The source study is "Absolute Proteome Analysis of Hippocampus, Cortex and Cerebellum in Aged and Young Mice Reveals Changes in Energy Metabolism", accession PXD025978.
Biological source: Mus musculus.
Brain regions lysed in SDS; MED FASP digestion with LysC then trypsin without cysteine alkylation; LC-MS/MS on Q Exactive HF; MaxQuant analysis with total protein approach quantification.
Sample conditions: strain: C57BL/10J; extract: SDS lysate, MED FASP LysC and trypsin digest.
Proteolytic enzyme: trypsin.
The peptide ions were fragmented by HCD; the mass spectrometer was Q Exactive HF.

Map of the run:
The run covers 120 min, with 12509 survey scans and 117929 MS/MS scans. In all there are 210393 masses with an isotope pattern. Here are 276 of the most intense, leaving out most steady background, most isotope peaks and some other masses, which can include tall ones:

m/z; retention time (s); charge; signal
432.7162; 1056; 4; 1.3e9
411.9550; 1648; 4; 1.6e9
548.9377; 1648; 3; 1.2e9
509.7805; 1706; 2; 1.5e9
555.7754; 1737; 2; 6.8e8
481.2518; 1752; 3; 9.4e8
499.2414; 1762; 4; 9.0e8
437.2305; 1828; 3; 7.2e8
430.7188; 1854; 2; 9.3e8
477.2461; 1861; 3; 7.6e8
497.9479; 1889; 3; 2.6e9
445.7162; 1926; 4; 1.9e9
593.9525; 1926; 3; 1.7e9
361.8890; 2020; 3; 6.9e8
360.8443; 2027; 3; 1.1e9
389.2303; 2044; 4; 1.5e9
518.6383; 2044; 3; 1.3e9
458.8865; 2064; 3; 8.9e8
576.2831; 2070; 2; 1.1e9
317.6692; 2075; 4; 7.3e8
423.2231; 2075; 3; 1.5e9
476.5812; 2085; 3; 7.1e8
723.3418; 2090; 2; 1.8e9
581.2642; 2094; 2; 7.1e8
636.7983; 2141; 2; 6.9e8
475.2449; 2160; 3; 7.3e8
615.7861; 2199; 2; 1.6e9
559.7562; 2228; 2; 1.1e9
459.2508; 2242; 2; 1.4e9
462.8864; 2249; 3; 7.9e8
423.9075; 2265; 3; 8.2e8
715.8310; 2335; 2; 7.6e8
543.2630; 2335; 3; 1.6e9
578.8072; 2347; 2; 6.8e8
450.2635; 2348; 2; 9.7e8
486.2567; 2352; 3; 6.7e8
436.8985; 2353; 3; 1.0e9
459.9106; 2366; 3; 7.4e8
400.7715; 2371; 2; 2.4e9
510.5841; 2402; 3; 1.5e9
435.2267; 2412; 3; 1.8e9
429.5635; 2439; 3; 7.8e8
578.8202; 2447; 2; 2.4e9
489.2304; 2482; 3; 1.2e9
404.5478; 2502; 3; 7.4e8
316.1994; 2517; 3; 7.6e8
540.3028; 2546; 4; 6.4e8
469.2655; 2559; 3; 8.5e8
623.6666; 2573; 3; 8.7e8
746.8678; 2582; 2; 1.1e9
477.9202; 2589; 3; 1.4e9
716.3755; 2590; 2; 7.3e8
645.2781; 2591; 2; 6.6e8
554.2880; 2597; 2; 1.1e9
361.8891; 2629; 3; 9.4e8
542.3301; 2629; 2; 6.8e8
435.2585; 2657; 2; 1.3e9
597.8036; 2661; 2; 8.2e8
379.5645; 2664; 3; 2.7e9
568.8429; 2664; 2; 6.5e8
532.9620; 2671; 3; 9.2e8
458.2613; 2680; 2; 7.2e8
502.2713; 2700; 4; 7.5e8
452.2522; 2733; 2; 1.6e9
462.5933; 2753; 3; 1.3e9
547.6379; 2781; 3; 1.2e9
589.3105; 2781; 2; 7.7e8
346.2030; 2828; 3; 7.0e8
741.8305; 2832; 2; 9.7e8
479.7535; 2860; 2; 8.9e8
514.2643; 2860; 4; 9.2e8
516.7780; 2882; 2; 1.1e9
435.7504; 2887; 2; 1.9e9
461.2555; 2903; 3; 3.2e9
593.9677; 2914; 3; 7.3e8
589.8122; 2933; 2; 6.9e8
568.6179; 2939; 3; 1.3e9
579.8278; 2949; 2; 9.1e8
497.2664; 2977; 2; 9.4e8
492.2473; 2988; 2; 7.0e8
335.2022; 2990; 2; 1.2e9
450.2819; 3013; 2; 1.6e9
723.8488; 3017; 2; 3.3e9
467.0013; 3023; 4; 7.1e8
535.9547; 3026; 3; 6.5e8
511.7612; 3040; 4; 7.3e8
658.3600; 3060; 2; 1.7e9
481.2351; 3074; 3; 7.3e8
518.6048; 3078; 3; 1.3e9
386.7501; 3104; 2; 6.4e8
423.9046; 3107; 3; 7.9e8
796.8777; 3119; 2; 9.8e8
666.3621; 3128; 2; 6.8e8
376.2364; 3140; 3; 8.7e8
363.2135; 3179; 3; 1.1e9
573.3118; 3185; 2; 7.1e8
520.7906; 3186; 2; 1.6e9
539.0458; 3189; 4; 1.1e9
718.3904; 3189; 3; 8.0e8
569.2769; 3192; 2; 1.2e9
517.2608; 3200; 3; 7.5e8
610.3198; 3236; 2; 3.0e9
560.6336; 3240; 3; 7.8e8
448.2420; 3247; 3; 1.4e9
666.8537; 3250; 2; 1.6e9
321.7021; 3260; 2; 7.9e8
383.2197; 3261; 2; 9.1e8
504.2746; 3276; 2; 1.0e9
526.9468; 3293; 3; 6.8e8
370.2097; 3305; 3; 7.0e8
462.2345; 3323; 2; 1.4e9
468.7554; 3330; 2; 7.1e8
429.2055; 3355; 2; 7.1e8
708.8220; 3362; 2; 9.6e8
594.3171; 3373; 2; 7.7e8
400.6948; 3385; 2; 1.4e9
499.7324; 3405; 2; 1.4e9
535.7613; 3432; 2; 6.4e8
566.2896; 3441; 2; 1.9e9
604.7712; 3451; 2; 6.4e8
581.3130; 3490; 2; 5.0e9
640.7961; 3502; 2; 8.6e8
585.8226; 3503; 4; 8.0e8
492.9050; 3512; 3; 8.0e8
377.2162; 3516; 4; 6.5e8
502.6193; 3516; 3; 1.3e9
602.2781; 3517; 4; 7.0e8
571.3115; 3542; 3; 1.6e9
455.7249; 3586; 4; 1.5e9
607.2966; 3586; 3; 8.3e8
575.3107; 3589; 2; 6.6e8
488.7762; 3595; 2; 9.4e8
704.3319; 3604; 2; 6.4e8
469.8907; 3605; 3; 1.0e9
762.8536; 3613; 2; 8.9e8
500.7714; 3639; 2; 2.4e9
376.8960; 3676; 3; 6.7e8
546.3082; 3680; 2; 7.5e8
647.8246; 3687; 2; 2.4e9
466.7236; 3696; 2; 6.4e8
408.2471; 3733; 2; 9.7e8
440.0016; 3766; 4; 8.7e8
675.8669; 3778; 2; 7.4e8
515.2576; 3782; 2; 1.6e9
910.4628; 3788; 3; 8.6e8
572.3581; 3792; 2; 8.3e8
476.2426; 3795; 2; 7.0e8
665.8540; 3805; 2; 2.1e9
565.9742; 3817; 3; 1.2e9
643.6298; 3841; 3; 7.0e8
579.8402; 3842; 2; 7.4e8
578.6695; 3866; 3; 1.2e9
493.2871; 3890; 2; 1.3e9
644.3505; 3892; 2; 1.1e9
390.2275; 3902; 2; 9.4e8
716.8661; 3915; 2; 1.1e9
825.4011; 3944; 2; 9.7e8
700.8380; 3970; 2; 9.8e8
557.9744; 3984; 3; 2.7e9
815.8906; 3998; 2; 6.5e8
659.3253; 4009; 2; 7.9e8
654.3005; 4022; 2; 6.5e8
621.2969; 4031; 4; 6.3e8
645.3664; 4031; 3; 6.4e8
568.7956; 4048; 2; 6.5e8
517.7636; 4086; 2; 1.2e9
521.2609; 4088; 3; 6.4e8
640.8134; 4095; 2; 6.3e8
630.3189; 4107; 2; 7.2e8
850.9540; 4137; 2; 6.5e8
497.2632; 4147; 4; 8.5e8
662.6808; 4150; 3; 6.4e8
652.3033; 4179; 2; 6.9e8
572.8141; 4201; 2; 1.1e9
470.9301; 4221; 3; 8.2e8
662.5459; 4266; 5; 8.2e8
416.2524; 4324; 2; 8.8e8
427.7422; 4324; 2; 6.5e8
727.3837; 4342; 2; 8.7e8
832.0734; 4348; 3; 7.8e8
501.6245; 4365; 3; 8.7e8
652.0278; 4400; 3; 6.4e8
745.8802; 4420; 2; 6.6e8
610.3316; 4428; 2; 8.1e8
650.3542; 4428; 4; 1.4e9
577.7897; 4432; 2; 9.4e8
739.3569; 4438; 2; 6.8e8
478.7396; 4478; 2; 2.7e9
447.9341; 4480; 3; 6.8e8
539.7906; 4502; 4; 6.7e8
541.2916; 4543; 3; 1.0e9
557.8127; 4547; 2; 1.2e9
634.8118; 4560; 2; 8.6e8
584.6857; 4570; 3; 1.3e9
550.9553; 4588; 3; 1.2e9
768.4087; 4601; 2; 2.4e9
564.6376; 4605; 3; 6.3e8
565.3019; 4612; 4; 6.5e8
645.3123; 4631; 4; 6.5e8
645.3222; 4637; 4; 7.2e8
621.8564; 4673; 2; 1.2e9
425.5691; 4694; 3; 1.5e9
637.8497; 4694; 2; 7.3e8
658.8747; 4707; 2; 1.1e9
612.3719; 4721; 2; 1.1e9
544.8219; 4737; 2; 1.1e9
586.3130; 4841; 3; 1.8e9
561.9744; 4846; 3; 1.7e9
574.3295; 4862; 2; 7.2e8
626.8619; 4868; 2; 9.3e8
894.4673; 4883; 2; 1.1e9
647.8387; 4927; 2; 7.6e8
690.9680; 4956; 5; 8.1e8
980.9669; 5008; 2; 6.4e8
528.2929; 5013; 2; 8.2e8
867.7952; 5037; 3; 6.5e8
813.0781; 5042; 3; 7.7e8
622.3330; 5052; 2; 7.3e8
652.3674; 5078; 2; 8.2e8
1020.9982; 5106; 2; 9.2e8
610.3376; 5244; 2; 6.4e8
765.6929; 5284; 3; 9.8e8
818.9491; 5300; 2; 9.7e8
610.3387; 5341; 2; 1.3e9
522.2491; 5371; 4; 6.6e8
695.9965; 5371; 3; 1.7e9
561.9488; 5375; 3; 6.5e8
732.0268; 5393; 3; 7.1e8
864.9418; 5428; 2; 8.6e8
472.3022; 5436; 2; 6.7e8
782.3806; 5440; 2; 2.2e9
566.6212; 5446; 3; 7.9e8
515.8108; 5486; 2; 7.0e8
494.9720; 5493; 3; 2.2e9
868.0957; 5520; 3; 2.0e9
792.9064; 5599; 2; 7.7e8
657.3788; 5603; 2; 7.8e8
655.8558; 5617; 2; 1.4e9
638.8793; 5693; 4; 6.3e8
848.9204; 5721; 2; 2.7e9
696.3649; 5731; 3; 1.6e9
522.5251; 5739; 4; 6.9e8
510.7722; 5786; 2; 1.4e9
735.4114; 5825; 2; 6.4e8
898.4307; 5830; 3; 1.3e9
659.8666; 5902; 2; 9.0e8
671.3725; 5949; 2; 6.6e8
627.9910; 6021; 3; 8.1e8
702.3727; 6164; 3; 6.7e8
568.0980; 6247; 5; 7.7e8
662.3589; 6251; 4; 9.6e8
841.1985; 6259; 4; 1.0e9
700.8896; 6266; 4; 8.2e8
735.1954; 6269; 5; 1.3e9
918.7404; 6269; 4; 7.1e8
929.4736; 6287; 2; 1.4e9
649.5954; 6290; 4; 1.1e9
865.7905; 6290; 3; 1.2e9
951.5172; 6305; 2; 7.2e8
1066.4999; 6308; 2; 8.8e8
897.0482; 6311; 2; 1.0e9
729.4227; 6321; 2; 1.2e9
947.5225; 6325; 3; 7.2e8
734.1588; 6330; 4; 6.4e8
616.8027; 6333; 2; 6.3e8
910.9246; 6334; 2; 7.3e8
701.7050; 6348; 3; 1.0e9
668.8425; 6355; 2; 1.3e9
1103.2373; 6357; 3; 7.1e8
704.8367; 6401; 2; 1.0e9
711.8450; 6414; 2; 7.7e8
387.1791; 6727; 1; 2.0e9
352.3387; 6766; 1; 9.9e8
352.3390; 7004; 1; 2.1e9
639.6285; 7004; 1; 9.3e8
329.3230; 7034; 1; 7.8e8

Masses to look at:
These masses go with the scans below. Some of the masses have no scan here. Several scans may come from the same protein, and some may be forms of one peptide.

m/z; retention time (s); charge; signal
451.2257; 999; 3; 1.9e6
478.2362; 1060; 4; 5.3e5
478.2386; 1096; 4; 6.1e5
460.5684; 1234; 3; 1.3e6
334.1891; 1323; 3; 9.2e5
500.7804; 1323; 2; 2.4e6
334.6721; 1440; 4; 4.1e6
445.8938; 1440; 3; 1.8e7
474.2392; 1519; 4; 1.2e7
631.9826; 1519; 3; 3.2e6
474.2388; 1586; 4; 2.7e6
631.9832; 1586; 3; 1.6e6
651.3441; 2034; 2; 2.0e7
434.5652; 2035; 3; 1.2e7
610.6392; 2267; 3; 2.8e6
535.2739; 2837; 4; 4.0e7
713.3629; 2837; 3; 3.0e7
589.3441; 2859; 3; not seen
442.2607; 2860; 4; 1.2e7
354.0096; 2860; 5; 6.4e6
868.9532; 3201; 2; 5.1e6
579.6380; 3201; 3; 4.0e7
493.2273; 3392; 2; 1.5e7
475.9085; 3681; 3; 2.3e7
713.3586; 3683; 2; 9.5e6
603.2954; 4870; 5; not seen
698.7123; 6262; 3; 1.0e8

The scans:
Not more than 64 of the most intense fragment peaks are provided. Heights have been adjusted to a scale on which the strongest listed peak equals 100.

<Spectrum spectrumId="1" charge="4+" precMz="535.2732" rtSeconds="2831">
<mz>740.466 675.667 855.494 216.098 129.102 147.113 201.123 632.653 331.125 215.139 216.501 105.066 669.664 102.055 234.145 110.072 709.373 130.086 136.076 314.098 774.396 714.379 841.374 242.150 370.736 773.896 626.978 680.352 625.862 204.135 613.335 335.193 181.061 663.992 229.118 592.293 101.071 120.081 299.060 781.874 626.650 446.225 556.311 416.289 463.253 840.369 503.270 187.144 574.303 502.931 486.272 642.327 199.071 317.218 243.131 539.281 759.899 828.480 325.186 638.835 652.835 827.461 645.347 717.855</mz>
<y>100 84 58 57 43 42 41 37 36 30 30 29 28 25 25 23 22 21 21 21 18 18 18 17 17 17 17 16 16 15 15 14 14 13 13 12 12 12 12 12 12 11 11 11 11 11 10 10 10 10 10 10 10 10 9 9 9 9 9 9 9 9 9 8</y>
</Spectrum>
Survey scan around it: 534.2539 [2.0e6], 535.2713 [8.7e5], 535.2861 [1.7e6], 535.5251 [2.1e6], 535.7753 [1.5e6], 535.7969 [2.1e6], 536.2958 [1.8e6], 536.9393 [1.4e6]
Best hit: LEEYERRLLSQEEQTSK (prob. 0.99)
Fragment matches: y1 = 147.113, y2 = 234.145, y3 = 335.193, y4 = 463.253, y5 = 592.293, y15+++ = 632.653, y16+++ = 675.667, b2 = 243.131, b10++ = 645.347, b11++ = 709.373, b12++ = 773.896, y1-H2O = 129.102, y1-NH3 = 130.086, y4-NH3 = 446.225, a2 = 215.139, Q immonium = 101.071, E immonium = 102.055, Y immonium = 136.076, b12++ iso1 = 774.396
Likely interfering peptide: SQDPGAVVLGK, 2+, precursor 535.80. Ions: y2 = 204.135, b2 = 216.098, y3 = 317.218, b3 = 331.125, y4 = 416.289, y8 = 740.466, y9 = 855.494

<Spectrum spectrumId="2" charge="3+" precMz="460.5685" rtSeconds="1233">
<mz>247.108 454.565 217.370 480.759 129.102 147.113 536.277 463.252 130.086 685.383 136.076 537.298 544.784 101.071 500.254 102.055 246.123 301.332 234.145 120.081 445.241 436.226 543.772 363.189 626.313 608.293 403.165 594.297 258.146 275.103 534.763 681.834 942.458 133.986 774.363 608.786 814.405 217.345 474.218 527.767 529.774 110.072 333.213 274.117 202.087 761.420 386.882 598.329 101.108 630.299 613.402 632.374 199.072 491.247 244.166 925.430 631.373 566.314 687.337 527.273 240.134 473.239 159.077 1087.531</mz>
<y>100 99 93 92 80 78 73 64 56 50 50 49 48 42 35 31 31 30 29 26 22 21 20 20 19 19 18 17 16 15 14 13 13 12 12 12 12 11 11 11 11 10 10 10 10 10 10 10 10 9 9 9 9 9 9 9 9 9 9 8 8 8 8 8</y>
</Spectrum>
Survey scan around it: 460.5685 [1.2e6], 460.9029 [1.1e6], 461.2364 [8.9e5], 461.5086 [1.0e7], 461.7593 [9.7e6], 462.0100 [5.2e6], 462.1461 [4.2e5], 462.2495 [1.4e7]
Best hit: QYQARLEQSEK (prob. 0.99)
Fragment matches: y1 = 147.113, y3 = 363.189, y4 = 491.247, y4++ = 246.123, y7++ = 445.241, y8++ = 480.759, y9++ = 544.784, y10++ = 626.313, y1-H2O = 129.102, y1-NH3 = 130.086, y2-H2O = 258.146, y4-H2O = 473.239, y4-NH3 = 474.218, y9-NH3++ = 536.277, b2-H2O = 274.117, b2-NH3 = 275.103, b3-NH3 = 403.165, b5-NH3 = 630.299, b7-H2O++ = 436.226, b8-H2O++ = 500.254, b9-NH3 = 1087.531, b9-H2O++ = 543.772, b10-H2O++ = 608.293, b10-NH3++ = 608.786, a1 = 101.071, precursor-H2O+++ = 454.565, K immonium = 101.108, E immonium = 102.055, Y immonium = 136.076

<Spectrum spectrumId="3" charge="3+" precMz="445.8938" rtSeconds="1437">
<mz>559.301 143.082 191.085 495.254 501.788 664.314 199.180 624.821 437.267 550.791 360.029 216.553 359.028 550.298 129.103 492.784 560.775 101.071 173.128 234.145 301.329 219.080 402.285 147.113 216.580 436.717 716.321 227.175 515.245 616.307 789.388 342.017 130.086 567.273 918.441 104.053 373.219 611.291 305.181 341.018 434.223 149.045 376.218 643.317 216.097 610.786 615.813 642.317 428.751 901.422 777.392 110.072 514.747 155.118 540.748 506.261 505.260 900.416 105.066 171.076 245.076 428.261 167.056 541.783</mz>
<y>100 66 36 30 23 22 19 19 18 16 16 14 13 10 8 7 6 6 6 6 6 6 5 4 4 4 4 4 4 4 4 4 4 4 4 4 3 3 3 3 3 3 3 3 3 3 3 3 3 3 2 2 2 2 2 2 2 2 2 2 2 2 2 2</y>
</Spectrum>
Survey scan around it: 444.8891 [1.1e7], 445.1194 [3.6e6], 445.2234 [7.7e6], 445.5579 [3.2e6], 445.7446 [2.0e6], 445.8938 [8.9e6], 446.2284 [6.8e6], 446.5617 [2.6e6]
Best hit: SMDESRLDRVK (prob. 0.99)
Fragment matches: y1 = 147.113, y3 = 402.285, y7++ = 437.267, y8++ = 501.788, y9++ = 559.301, y10++ = 624.821, b2 = 219.080, y1-H2O = 129.103, y1-NH3 = 130.086, y7-H2O++ = 428.261, y7-NH3++ = 428.751, y8-H2O++ = 492.784, y9-H2O++ = 550.298, y9-NH3++ = 550.791, y10-H2O++ = 615.813, y10-NH3++ = 616.307, a2 = 191.085, internal DE = 245.076, M immonium = 104.053
Likely interfering peptide: LSSQQFHEAASK, 3+, precursor 444.89. Ions: y2 = 234.145, y3 = 305.181, y4 = 376.218, y5 = 505.260, y6 = 642.317, y7 = 789.388

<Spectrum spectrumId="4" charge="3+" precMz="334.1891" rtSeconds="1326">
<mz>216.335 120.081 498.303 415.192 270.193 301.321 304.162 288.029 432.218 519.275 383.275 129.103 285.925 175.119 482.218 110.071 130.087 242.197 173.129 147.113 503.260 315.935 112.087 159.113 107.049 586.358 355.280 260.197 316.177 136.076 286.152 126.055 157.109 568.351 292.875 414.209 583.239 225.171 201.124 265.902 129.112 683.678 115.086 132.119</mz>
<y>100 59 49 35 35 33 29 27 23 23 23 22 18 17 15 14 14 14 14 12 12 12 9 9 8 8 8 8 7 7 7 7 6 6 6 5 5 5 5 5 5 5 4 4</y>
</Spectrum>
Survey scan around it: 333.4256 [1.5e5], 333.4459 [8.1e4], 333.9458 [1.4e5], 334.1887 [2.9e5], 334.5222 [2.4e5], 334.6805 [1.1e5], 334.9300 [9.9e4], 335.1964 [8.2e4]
Best hit: RLLDAQER (prob. 0.99)
Fragment matches: y1 = 175.119, y2 = 304.162, y3 = 432.218, y4 = 503.260, b2 = 270.193, b3 = 383.275, b4 = 498.303, y1-H2O = 157.109, y2-H2O = 286.152, y3-H2O = 414.209, y3-NH3 = 415.192, a1 = 129.112, a2 = 242.197, a3 = 355.280, R-NH3 immonium = 112.087

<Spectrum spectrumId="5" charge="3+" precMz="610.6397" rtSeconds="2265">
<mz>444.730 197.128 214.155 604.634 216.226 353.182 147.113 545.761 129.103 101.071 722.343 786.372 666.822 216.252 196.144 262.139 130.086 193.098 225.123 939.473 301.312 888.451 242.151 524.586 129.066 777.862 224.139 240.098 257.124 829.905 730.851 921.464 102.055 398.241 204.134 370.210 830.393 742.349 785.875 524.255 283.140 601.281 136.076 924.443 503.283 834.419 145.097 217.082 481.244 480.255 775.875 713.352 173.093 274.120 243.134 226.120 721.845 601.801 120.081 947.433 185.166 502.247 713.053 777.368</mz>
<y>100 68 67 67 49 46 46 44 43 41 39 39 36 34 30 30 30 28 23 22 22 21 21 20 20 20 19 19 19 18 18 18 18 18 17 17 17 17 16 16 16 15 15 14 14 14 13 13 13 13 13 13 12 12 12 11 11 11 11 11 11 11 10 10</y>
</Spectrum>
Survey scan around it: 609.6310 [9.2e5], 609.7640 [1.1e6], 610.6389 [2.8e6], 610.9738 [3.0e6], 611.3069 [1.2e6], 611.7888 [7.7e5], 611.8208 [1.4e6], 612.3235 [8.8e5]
Best hit: QIQQLESN[Deamidated]NRDLQDK (prob. 0.98)
Fragment matches: y1 = 147.113, y2 = 262.139, y4 = 503.283, y7 = 888.451, y7++ = 444.730, y8++ = 502.247, y9++ = 545.761, y11++ = 666.822, y12++ = 730.851, b2 = 242.151, b3 = 370.210, y1-H2O = 129.103, y1-NH3 = 130.086, y5-NH3 = 601.281, y12-H2O++ = 721.845, y12-NH3++ = 722.343, y13-H2O++ = 785.875, y13-NH3++ = 786.372, b2-H2O = 224.139, b2-NH3 = 225.123, b3-NH3 = 353.182, b4-H2O = 480.255, b4-NH3 = 481.244, b8-H2O = 924.443, b13-H2O++ = 775.875, a1 = 101.071, a2 = 214.155, precursor-H2O+++ = 604.634, internal ES = 217.082, internal LE = 243.134, internal QQ = 257.124, E immonium = 102.055

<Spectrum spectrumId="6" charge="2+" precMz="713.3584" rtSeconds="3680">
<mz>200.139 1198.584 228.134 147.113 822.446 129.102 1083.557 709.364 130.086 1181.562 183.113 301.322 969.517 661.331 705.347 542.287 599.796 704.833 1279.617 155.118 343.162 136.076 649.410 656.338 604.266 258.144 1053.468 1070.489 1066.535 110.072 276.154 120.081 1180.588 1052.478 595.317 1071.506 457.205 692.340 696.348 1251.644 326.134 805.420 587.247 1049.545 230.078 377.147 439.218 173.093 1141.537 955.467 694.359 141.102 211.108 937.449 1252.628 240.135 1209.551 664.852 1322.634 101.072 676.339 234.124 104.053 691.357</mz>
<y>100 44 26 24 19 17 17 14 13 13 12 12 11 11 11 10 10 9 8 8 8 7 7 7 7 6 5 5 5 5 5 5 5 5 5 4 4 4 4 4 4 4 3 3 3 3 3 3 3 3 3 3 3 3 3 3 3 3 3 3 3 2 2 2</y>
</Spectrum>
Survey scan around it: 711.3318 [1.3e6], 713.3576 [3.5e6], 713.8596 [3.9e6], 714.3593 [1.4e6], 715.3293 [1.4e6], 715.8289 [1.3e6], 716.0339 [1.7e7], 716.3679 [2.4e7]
Best hit: NIDNFLNRYEK (prob. 0.99)
Fragment matches: y1 = 147.113, y2 = 276.154, y3 = 439.218, y4 = 595.317, y5 = 709.364, y6 = 822.446, y7 = 969.517, y8 = 1083.557, y8++ = 542.287, y9 = 1198.584, y9++ = 599.796, y10++ = 656.338, b2 = 228.134, b3 = 343.162, b4 = 457.205, b5 = 604.266, b10 = 1279.617, y1-H2O = 129.102, y1-NH3 = 130.086, y2-H2O = 258.144, y5-H2O = 691.357, y5-NH3 = 692.340, y6-NH3 = 805.420, y8-NH3 = 1066.535, y9-NH3 = 1181.562, b2-NH3 = 211.108, b3-NH3 = 326.134, b5-NH3 = 587.247, a2 = 200.139, internal DN = 230.078, internal DNF = 377.147, F immonium = 120.081, Y immonium = 136.076

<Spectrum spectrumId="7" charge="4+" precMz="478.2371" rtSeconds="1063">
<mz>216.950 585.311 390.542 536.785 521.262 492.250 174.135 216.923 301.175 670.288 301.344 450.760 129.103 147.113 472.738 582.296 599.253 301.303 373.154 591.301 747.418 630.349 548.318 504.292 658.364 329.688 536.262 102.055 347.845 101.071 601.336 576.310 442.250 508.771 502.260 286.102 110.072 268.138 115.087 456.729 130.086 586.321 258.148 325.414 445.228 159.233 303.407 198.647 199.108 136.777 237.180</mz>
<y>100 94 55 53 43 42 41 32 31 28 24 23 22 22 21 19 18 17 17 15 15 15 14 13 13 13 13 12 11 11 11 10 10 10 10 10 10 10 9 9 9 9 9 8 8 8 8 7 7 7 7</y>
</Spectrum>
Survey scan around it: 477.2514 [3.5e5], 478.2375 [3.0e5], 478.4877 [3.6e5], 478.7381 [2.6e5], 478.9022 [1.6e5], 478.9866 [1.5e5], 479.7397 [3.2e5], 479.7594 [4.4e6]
Best hit: M[Oxidation]PGAPEAAPGDGAGAGRQRK (prob. 0.90)
Fragment matches: y1 = 147.113, y9++ = 450.760, y11++ = 536.785, y12++ = 585.311, y12+++ = 390.542, b4 = 373.154, b6 = 599.253, b7 = 670.288, y1-H2O = 129.103, y1-NH3 = 130.086, y9-NH3++ = 442.250, y12-H2O++ = 576.310, Q immonium = 101.071, E immonium = 102.055

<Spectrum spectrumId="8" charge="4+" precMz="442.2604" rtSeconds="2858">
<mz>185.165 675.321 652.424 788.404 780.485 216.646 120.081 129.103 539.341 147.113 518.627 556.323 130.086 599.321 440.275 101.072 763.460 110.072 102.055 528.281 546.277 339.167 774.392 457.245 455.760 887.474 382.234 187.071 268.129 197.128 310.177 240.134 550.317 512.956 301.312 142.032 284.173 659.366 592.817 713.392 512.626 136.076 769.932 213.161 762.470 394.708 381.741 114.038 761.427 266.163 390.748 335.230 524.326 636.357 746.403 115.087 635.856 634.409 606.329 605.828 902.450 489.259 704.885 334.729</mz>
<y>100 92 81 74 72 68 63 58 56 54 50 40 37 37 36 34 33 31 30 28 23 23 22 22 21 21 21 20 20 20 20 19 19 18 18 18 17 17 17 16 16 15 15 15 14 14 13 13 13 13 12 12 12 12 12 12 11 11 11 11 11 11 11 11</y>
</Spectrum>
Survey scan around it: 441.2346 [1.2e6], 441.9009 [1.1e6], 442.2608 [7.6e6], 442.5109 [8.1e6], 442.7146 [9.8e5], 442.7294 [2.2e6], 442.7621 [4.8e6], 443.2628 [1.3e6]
Best hit: VIGRGAFGEVQLVRHK (prob. 0.99)
Fragment matches: y1 = 147.113, y2 = 284.173, y3 = 440.275, y4 = 539.341, y5 = 652.424, y6 = 780.485, y6++ = 390.748, y14+++ = 518.627, y15+++ = 556.323, b2 = 213.161, b9 = 887.474, y1-H2O = 129.103, y1-NH3 = 130.086, y2-H2O = 266.163, y6-NH3 = 763.460, y6-NH3++ = 382.234, b12-NH3++ = 605.828, a2 = 185.165, internal GE = 187.071, Q immonium = 101.072, E immonium = 102.055, H immonium = 110.072, F immonium = 120.081, b12-NH3++ iso1 = 606.329

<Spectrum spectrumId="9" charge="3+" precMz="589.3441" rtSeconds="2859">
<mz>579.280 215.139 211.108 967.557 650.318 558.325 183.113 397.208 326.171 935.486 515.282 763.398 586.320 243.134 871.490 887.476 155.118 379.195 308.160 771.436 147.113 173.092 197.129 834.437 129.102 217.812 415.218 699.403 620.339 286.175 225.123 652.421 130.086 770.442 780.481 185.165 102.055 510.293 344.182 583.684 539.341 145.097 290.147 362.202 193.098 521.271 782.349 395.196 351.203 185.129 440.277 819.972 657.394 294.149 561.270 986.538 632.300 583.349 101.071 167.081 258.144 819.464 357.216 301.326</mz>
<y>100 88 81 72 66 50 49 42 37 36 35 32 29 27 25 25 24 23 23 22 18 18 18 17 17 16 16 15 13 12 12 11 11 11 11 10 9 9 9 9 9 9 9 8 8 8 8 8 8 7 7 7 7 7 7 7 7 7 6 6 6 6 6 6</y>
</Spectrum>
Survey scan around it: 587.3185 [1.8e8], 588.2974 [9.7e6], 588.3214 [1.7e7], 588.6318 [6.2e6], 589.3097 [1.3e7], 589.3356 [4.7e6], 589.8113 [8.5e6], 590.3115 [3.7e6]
Same neutral mass as scan 8, in a different charge state and at about the same time. Recurring here: scan 8's b9, y1, y3, y4, y5 and y6.
Best hit: VIGRGAFGEVQLVRHK (prob. 0.90)
Fragment matches: y1 = 147.113, y3 = 440.277, y4 = 539.341, y5 = 652.421, y6 = 780.481, b7++ = 351.203, b9 = 887.476, b10 = 986.538, y1-H2O = 129.102, y1-NH3 = 130.086, a2 = 185.165, precursor-H2O+++ = 583.349, Q immonium = 101.071, E immonium = 102.055, precursor-H2O+++ iso1 = 583.684
Likely interfering peptide: EITALAPSTM[Oxidation]K, 2+, precursor 589.31. Ions: b2 = 243.134, y2 = 294.149, b3 = 344.182, y3 = 395.196, b4 = 415.218, y5 = 579.280, y6 = 650.318, y7 = 763.398, y8 = 834.437, y9 = 935.486

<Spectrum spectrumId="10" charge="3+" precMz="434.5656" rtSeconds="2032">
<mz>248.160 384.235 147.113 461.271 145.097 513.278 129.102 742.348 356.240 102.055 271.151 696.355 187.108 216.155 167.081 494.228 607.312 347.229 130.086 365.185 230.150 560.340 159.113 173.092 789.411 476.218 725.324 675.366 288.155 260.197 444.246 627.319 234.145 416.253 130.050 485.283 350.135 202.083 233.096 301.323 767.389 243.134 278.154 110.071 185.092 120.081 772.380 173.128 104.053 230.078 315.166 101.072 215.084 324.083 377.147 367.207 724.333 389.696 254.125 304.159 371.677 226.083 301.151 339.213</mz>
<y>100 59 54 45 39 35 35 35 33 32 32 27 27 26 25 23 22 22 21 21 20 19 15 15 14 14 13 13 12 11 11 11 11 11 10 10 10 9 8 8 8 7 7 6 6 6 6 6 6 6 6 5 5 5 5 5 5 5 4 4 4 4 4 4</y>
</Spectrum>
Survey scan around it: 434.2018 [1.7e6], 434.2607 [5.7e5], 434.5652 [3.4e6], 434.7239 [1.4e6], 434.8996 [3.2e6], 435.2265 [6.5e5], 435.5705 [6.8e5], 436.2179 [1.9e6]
Best hit: RNLENDVNSLK (prob. 0.99)
Fragment matches: y1 = 147.113, y2 = 260.197, y3 = 347.229, y4 = 461.271, y5 = 560.340, y6 = 675.366, y7 = 789.411, b2 = 271.151, b3 = 384.235, b4 = 513.278, b5 = 627.319, b6 = 742.348, b6++ = 371.677, y1-H2O = 129.102, y1-NH3 = 130.086, y4-NH3 = 444.246, y7-NH3 = 772.380, b2-NH3 = 254.125, b3-NH3 = 367.207, b6-H2O = 724.333, b6-NH3 = 725.324, a3 = 356.240, a4 = 485.283, internal NS = 202.083, internal ND = 230.078, internal LE = 243.134, internal VNS = 301.151, internal NSL = 315.166, E immonium = 102.055

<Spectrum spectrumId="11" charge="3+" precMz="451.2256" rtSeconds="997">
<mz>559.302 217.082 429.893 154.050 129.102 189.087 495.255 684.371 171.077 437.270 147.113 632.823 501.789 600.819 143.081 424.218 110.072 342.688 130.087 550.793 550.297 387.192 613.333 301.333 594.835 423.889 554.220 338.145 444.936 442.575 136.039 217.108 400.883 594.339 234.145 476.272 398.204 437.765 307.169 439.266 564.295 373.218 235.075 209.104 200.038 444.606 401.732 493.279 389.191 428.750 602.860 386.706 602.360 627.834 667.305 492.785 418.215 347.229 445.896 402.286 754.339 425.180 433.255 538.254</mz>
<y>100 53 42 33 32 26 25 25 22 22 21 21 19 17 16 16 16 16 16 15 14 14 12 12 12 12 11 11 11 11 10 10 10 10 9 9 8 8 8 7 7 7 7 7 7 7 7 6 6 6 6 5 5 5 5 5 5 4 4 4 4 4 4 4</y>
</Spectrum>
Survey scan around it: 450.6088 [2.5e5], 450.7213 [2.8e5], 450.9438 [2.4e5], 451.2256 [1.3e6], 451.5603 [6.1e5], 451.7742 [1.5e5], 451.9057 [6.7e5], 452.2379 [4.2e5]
Relative to scan 3, this peptide measures about 16.00 Da heavier. Recurring here: scan 3's y1, y3, y7++, y8++ and y9++. Shifted by that mass, divided by the ion's charge: scan 3's b2 to 235.075, y10++ to 632.823.
Best hit: SM[Oxidation]DESRLDRVK (prob. 0.99)
Fragment matches: y1 = 147.113, y3 = 402.286, y7++ = 437.270, y8++ = 501.789, y9++ = 559.302, y10++ = 632.823, b2 = 235.075, y1-H2O = 129.102, y1-NH3 = 130.087, y7-NH3++ = 428.750, y8-H2O++ = 492.785, y8-NH3++ = 493.279, y9-H2O++ = 550.297, y9-NH3++ = 550.793, y10-CH4SO++ = 600.819, b2-CH4SO = 171.077, precursor-CH4SO+++ = 429.893

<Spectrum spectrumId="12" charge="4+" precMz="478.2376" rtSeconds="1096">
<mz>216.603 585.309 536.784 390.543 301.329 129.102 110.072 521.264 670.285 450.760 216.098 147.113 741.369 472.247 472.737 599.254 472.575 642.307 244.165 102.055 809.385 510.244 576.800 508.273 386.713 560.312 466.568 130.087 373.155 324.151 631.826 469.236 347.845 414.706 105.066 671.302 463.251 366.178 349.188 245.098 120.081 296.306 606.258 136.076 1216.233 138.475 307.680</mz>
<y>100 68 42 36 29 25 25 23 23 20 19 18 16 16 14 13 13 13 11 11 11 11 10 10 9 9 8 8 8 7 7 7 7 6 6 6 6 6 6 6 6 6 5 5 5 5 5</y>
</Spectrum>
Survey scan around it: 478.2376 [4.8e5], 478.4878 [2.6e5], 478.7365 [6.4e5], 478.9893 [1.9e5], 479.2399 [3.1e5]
The same precursor as scan 7. Recurring here: scan 7's b4, b6, b7, y1, y9++, y11++, y12++ and y12+++.
Best hit: M[Oxidation]PGAPEAAPGDGAGAGRQRK (prob. 0.90)
Fragment matches: y1 = 147.113, y9++ = 450.760, y10++ = 508.273, y11++ = 536.784, y12++ = 585.309, y12+++ = 390.543, b2 = 245.098, b4 = 373.155, b6 = 599.254, b7 = 670.285, y1-H2O = 129.102, y1-NH3 = 130.087, y12-NH3++ = 576.800, E immonium = 102.055

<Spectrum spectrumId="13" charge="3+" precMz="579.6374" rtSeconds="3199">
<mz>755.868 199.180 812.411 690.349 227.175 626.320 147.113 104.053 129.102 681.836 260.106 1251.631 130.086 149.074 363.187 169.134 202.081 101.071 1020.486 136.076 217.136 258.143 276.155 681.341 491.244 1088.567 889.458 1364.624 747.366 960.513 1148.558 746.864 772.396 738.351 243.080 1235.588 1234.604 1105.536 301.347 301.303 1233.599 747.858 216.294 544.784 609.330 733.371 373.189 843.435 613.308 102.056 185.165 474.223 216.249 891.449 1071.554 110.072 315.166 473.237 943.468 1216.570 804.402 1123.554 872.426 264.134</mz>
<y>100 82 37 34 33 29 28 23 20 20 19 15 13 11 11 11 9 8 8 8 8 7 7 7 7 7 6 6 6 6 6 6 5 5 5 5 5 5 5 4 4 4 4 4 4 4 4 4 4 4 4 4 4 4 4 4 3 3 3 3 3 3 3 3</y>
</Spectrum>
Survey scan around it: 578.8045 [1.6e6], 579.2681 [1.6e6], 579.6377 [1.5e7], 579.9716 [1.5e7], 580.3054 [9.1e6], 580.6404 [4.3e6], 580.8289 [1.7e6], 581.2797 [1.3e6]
Against scan 2, this peptide measures about 357.21 Da heavier. Shared peaks include scan 2's y1, y3, y4, y9++ and y10++.
Best hit: ILMQYQARLEQSEK (prob. 0.99)
Fragment matches: y1 = 147.113, y2 = 276.155, y3 = 363.187, y4 = 491.244, y6 = 733.371, y8 = 960.513, y9 = 1088.567, y9++ = 544.784, y10 = 1251.631, y10++ = 626.320, y11++ = 690.349, y12++ = 755.868, y13++ = 812.411, b2 = 227.175, y1-H2O = 129.102, y1-NH3 = 130.086, y2-H2O = 258.143, y4-H2O = 473.237, y4-NH3 = 474.223, y10-NH3 = 1234.604, y11-H2O++ = 681.341, y11-NH3++ = 681.836, y12-H2O++ = 746.864, a2 = 199.180, internal MQ = 260.106, internal LMQ = 373.189, Q immonium = 101.071, E immonium = 102.056, M immonium = 104.053, Y immonium = 136.076, y12-H2O++ iso1 = 747.366

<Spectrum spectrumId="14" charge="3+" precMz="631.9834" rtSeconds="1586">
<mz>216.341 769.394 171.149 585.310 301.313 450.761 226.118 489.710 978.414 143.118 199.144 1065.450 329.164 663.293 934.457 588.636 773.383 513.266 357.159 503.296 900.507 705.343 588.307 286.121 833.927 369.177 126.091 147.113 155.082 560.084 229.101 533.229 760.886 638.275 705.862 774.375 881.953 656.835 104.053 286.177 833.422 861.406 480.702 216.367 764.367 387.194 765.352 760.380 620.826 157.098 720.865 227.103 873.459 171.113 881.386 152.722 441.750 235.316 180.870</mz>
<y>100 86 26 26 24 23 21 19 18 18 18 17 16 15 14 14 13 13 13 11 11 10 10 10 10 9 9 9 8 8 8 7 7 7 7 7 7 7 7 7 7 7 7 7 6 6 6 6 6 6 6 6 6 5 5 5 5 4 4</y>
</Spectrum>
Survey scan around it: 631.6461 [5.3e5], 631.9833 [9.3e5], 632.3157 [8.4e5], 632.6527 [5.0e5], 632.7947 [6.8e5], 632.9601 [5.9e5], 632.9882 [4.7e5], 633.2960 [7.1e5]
Compared with scan 7, this peptide measures about 15.99 Da lighter. The peaks in common include that scan's y1, y9++ and y12++. Shifted by that mass: that scan's b4 to 357.159.
Best hit: MPGAPEAAPGDGAGAGRQRK (prob. 0.90)
Fragment matches: y1 = 147.113, y9 = 900.507, y9++ = 450.761, y12++ = 585.310, y13++ = 620.826, y15++ = 720.865, y16++ = 769.394, y18++ = 833.422, y19++ = 881.953, y19+++ = 588.307, b2 = 229.101, b3 = 286.121, b4 = 357.159, y16-H2O++ = 760.380, y16-NH3++ = 760.886, b10-H2O = 861.406, a4 = 329.164, internal PGA = 226.118, internal APEA = 369.177, M immonium = 104.053, y19+++ iso1 = 588.636, y18++ iso1 = 833.927

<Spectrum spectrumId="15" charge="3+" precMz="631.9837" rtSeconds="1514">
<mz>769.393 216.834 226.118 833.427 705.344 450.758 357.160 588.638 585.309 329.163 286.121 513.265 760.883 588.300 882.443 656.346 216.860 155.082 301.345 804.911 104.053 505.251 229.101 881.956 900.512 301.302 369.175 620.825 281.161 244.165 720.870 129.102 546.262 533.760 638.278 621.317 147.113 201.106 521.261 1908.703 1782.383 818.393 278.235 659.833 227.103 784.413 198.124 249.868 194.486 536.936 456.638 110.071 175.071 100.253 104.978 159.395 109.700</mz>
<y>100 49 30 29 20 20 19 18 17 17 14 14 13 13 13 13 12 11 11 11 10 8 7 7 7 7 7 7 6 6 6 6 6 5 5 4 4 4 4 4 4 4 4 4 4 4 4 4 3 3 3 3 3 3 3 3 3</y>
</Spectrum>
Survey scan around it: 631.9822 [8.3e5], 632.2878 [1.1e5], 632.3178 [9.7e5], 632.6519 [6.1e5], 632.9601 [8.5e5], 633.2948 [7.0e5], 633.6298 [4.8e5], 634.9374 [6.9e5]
The same precursor as scan 14. Recurring here: that scan's y9++, y12++, y13++, y15++, y16++, y18++, y19++ and y19+++.
Best hit: MPGAPEAAPGDGAGAGRQRK (prob. 0.99)
Fragment matches: y1 = 147.113, y9 = 900.512, y9++ = 450.758, y12++ = 585.309, y13++ = 620.825, y14++ = 656.346, y15++ = 720.870, y16++ = 769.393, y17++ = 804.911, y18++ = 833.427, y19++ = 881.956, y19+++ = 588.300, b2 = 229.101, b3 = 286.121, b4 = 357.160, y1-H2O = 129.102, y16-NH3++ = 760.883, a2 = 201.106, a4 = 329.163, internal PG = 155.082, internal PGA = 226.118, internal PE = 227.103, internal APEA = 369.175, M immonium = 104.053, y19+++ iso1 = 588.638

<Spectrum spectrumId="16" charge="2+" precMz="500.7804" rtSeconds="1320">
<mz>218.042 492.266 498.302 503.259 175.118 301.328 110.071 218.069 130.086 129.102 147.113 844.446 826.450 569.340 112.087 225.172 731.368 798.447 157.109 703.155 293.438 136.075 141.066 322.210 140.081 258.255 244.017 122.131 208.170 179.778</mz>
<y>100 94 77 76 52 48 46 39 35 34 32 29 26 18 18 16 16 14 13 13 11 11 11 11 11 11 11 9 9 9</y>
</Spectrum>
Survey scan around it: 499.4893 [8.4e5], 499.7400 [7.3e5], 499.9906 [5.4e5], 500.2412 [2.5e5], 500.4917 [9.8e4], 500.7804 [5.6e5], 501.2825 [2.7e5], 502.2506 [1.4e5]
The same neutral mass as scan 4, at another charge and at about the same time. The peaks in common include scan 4's b4, y1 and y4.
Best hit: RLLDAQER (prob. 0.99)
Fragment matches: y1 = 175.118, y4 = 503.259, y6 = 731.368, y7 = 844.446, b4 = 498.302, b5 = 569.340, b7 = 826.450, y1-H2O = 157.109, a7 = 798.447, precursor-NH3++ = 492.266, R-NH3 immonium = 112.087

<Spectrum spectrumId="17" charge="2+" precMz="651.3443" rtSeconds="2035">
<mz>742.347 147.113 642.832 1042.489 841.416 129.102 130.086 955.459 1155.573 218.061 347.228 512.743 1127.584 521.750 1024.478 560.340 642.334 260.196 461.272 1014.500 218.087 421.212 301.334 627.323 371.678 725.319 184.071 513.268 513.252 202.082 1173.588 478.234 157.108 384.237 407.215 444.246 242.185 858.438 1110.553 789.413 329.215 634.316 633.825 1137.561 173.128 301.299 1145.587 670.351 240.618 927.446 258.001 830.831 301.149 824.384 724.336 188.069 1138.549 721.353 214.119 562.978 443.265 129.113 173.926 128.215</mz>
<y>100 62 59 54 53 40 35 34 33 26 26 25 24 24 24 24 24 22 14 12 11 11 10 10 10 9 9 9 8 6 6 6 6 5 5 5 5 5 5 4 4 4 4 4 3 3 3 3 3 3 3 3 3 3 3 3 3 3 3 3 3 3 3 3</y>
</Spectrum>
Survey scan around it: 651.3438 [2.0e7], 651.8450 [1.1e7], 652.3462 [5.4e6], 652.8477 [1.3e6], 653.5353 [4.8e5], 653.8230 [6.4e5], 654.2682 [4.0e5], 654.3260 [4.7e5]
The same neutral mass as scan 10, at another charge and at about the same time. Recurring here: scan 10's b6, b6++, y1, y2, y3, y4, y5 and y7.
Best hit: RNLENDVNSLK (prob. 0.99)
Fragment matches: y1 = 147.113, y2 = 260.196, y3 = 347.228, y4 = 461.272, y5 = 560.340, y7 = 789.413, y10 = 1145.587, b3 = 384.237, b5 = 627.323, b6 = 742.347, b6++ = 371.678, b7 = 841.416, b7++ = 421.212, b8 = 955.459, b8++ = 478.234, b9 = 1042.489, b9++ = 521.750, b10 = 1155.573, y1-H2O = 129.102, y1-NH3 = 130.086, y2-H2O = 242.185, y3-H2O = 329.215, y4-H2O = 443.265, y4-NH3 = 444.246, y9-NH3 = 1014.500, y10-H2O = 1127.584, b6-H2O = 724.336, b6-NH3 = 725.319, b7-NH3 = 824.384, b9-H2O = 1024.478, b9-H2O++ = 512.743, b10-H2O = 1137.561, b10-NH3 = 1138.549, a1 = 129.113, precursor-H2O++ = 642.334, precursor-NH3++ = 642.832, internal NS-H2O = 184.071, internal NS = 202.082, internal VN = 214.119, internal VNS = 301.149

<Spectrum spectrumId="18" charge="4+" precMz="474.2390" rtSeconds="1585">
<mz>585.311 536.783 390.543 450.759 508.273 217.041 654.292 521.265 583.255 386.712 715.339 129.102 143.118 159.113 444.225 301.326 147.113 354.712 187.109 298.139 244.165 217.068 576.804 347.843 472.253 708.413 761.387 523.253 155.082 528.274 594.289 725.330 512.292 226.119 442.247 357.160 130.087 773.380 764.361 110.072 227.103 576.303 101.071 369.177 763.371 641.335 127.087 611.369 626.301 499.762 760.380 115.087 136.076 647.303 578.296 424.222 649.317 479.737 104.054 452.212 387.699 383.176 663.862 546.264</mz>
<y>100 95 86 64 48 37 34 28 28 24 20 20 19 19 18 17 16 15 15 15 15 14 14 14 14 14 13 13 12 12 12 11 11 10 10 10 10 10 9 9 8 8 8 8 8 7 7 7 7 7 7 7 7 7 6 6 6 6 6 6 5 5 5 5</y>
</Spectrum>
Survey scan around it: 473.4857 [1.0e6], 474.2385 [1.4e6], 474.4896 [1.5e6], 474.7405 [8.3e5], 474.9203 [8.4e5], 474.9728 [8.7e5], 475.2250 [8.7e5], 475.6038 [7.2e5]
The same neutral mass as scan 14, at another charge and at about the same time. Shared peaks include that scan's b4, y1, y9++ and y12++.
Best hit: MPGAPEAAPGDGAGAGRQRK (prob. 0.90)
Fragment matches: y1 = 147.113, y9++ = 450.759, y10++ = 508.273, y11++ = 536.783, y12++ = 585.311, y12+++ = 390.543, b4 = 357.160, b6 = 583.255, b7 = 654.292, b8 = 725.330, y1-H2O = 129.102, y1-NH3 = 130.087, y9-NH3++ = 442.247, y10-NH3++ = 499.762, y11-NH3++ = 528.274, y12-H2O++ = 576.303, a7 = 626.301, internal PG-CO = 127.087, internal PG = 155.082, internal PGA = 226.119, internal PE = 227.103, internal APE = 298.139, internal APEA = 369.177, internal PGAPE = 452.212, internal PGAPEA = 523.253, Q immonium = 101.071, M immonium = 104.054

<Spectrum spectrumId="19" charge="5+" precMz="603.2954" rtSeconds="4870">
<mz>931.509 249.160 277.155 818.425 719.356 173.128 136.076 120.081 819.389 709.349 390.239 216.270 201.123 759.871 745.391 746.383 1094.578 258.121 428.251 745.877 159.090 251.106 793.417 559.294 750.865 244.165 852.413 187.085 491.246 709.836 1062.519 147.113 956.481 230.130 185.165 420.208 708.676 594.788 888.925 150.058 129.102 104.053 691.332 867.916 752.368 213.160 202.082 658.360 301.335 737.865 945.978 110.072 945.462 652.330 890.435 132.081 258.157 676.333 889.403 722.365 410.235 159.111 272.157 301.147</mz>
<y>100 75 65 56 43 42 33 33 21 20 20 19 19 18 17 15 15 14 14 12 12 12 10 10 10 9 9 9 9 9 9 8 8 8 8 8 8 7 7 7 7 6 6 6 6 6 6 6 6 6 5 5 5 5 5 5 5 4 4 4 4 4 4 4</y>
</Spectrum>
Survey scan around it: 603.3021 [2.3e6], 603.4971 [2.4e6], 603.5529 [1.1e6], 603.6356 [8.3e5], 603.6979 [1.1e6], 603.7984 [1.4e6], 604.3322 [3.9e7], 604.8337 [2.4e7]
Best hit: TVAWVSNMPHLSADIESAHIEREEYK (prob. 0.90)
Fragment matches: y1 = 147.113, y12++ = 752.368, y15++ = 888.925, y16++ = 945.462, y17+++ = 676.333, y18++ = 1062.519, y18+++ = 708.676, y21+++ = 819.389, y22+++ = 852.413, b2 = 201.123, b3 = 272.157, y1-H2O = 129.102, b16-NH3++ = 867.916, a2 = 173.128, a3 = 244.165, M immonium = 104.053, H immonium = 110.072, Y immonium = 136.076, W immonium = 159.090

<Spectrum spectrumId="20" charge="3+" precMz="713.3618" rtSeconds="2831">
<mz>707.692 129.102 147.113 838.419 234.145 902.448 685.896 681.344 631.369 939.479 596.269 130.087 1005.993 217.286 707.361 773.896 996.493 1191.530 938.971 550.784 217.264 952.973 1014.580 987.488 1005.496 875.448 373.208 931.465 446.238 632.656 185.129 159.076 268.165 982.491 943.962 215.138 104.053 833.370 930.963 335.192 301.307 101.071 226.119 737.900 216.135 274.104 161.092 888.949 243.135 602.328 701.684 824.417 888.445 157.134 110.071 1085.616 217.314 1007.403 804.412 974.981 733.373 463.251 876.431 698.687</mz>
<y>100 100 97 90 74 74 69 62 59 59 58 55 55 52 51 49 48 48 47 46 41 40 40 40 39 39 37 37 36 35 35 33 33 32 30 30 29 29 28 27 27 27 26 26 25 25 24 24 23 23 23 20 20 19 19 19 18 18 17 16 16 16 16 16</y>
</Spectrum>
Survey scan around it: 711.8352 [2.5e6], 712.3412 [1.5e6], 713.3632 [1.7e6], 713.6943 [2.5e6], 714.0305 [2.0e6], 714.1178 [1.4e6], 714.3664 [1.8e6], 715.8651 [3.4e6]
Same neutral mass as scan 1, at another charge and at about the same time. Recurring here: that scan's b2, b12++, y1, y2, y3, y4 and y15+++.
Best hit: LEEYERRLLSQEEQTSK (prob. 0.90)
Fragment matches: y1 = 147.113, y2 = 234.145, y3 = 335.192, y4 = 463.251, y12++ = 737.900, y15+++ = 632.656, b2 = 243.135, b12++ = 773.896, b13++ = 838.419, b14++ = 902.448, b15++ = 952.973, b16++ = 996.493, y1-H2O = 129.102, y1-NH3 = 130.087, y2-H2O = 216.135, y14-NH3++ = 875.448, y15-H2O++ = 939.479, b15-H2O++ = 943.962, b16-H2O++ = 987.488, a2 = 215.138, precursor-H2O+++ = 707.361, precursor-NH3+++ = 707.692, Q immonium = 101.071

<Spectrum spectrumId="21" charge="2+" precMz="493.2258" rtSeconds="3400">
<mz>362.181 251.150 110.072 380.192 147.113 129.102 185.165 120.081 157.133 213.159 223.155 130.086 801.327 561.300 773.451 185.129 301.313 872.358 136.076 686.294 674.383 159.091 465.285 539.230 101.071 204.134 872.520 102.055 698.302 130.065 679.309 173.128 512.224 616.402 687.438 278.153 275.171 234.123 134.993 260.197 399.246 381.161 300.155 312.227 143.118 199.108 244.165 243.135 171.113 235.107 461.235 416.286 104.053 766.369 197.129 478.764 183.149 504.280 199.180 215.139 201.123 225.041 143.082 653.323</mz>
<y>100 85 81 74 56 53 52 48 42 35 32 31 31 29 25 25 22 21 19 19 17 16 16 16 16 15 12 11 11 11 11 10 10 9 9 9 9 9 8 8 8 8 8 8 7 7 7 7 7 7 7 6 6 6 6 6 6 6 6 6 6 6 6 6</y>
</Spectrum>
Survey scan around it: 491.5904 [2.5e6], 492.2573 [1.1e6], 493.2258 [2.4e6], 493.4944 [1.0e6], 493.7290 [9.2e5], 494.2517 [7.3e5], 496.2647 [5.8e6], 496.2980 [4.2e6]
Best hit: LADFGTCMK (prob. 0.99)
Fragment matches: y1 = 147.113, y2 = 278.153, y3 = 381.161, y5 = 539.230, y6 = 686.294, y7 = 801.327, y8 = 872.358, b2 = 185.129, b3 = 300.155, y1-H2O = 129.102, y1-NH3 = 130.086, a2 = 157.133, M immonium = 104.053, F immonium = 120.081

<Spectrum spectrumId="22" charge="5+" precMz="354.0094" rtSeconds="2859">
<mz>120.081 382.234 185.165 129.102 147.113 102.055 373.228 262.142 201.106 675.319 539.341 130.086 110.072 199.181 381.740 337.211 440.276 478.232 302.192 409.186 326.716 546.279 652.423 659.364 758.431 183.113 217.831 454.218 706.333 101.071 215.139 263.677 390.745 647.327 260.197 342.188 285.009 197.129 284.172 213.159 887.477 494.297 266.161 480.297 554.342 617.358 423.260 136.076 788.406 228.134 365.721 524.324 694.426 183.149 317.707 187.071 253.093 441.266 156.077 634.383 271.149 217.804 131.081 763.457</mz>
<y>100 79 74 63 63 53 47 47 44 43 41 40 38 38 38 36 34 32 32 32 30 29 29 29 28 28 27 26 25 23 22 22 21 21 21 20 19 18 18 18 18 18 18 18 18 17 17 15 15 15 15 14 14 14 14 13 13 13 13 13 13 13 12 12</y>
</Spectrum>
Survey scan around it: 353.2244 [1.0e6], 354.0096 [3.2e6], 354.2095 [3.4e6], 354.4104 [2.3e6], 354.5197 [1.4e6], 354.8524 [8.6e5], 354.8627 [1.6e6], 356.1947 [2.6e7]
Same neutral mass as scan 9, at another charge and at about the same time. Shared peaks include that scan's b9, y1, y3, y4 and y5.
Best hit: VIGRGAFGEVQLVRHK (prob. 0.99)
Fragment matches: y1 = 147.113, y2 = 284.172, y3 = 440.276, y4 = 539.341, y5 = 652.423, y5++ = 326.716, y6++ = 390.745, b2 = 213.159, b6 = 554.342, b8 = 758.431, b9 = 887.477, y1-H2O = 129.102, y1-NH3 = 130.086, y2-H2O = 266.161, y6-NH3 = 763.457, y6-NH3++ = 382.234, a2 = 185.165, internal GRGA = 342.188, Q immonium = 101.071, E immonium = 102.055, H immonium = 110.072, F immonium = 120.081

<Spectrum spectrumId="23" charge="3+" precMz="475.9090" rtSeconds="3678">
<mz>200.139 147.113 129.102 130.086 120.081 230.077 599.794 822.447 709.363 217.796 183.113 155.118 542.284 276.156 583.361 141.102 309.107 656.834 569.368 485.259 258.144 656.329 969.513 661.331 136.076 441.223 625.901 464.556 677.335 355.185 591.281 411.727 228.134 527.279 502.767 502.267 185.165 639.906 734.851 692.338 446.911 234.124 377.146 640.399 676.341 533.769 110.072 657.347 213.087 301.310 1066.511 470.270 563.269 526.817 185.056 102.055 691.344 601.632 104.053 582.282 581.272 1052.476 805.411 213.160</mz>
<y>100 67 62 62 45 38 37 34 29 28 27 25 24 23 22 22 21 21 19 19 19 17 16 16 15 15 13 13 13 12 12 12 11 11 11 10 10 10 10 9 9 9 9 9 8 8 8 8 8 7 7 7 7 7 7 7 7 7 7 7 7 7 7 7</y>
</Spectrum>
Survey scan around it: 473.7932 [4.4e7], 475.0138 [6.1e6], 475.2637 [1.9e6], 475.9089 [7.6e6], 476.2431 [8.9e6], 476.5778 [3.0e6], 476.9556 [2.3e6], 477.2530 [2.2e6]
Same neutral mass as scan 6, at another charge and at about the same time. Recurring here: that scan's b2, y1, y2, y5, y6, y7, y8++ and y9++.
Best hit: NIDNFLNRYEK (prob. 0.99)
Fragment matches: y1 = 147.113, y2 = 276.156, y5 = 709.363, y5++ = 355.185, y6 = 822.447, y6++ = 411.727, y7 = 969.513, y7++ = 485.259, y8++ = 542.284, y9++ = 599.794, b2 = 228.134, y1-H2O = 129.102, y1-NH3 = 130.086, y2-H2O = 258.144, y5-H2O = 691.344, y5-NH3 = 692.338, y6-NH3 = 805.411, y8-NH3++ = 533.769, y9-NH3++ = 591.281, a2 = 200.139, internal DN = 230.077, internal DNF = 377.146, E immonium = 102.055, F immonium = 120.081, Y immonium = 136.076

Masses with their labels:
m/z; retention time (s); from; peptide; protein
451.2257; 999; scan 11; SM[Oxidation]DESRLDRVK; Syngap1
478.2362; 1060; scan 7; M[Oxidation]PGAPEAAPGDGAGAGRQRK; Rock2
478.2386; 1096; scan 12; M[Oxidation]PGAPEAAPGDGAGAGRQRK; Rock2
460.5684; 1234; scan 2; QYQARLEQSEK; Syngap1
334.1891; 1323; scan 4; RLLDAQER; Syngap1
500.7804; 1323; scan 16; RLLDAQER; Syngap1
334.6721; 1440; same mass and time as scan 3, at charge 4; SMDESRLDRVK; Syngap1
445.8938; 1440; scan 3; SMDESRLDRVK; Syngap1
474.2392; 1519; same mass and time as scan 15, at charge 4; MPGAPEAAPGDGAGAGRQRK; Rock2
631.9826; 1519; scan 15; MPGAPEAAPGDGAGAGRQRK; Rock2
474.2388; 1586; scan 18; MPGAPEAAPGDGAGAGRQRK; Rock2
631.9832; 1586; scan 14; MPGAPEAAPGDGAGAGRQRK; Rock2
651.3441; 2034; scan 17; RNLENDVNSLK; Rock2
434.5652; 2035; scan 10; RNLENDVNSLK; Rock2
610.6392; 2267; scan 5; QIQQLESN[Deamidated]NRDLQDK; Rock2
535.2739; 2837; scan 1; LEEYERRLLSQEEQTSK; Syngap1
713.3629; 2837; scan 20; LEEYERRLLSQEEQTSK; Syngap1
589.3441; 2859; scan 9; VIGRGAFGEVQLVRHK; Rock2 (or a close relative)
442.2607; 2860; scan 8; VIGRGAFGEVQLVRHK; Rock2 (or a close relative)
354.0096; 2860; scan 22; VIGRGAFGEVQLVRHK; Rock2 (or a close relative)
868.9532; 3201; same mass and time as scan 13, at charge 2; ILMQYQARLEQSEK; Syngap1
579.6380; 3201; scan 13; ILMQYQARLEQSEK; Syngap1
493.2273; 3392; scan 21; LADFGTCMK; Rock2 (or a close relative)
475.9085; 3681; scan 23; NIDNFLNRYEK; Rock2
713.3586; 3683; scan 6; NIDNFLNRYEK; Rock2
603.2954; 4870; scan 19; TVAWVSNMPHLSADIESAHIEREEYK; Syngap1
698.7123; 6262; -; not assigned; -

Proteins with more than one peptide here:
- Scans 1, 2, 3, 4, 11, 13, 16, 19 and 20: 6 peptides of Ras/Rap GTPase-activating protein SynGAP (Syngap1, F6SEU4). These scans cover residues 1151-1176, 1183-1193, 1213-1243 and 1287-1294 of its 1340 residues.
- Scans 5, 6, 7, 8, 9, 10, 12, 14, 15, 17, 18, 21, 22 and 23: 6 peptides of Rho-associated protein kinase 2 (Rock2, P70336). These scans cover residues 10-29, 67-77, 97-112, 230-238, 527-537 and 591-605 of its 1388 residues. 2 of the peptides could also come from a close relative.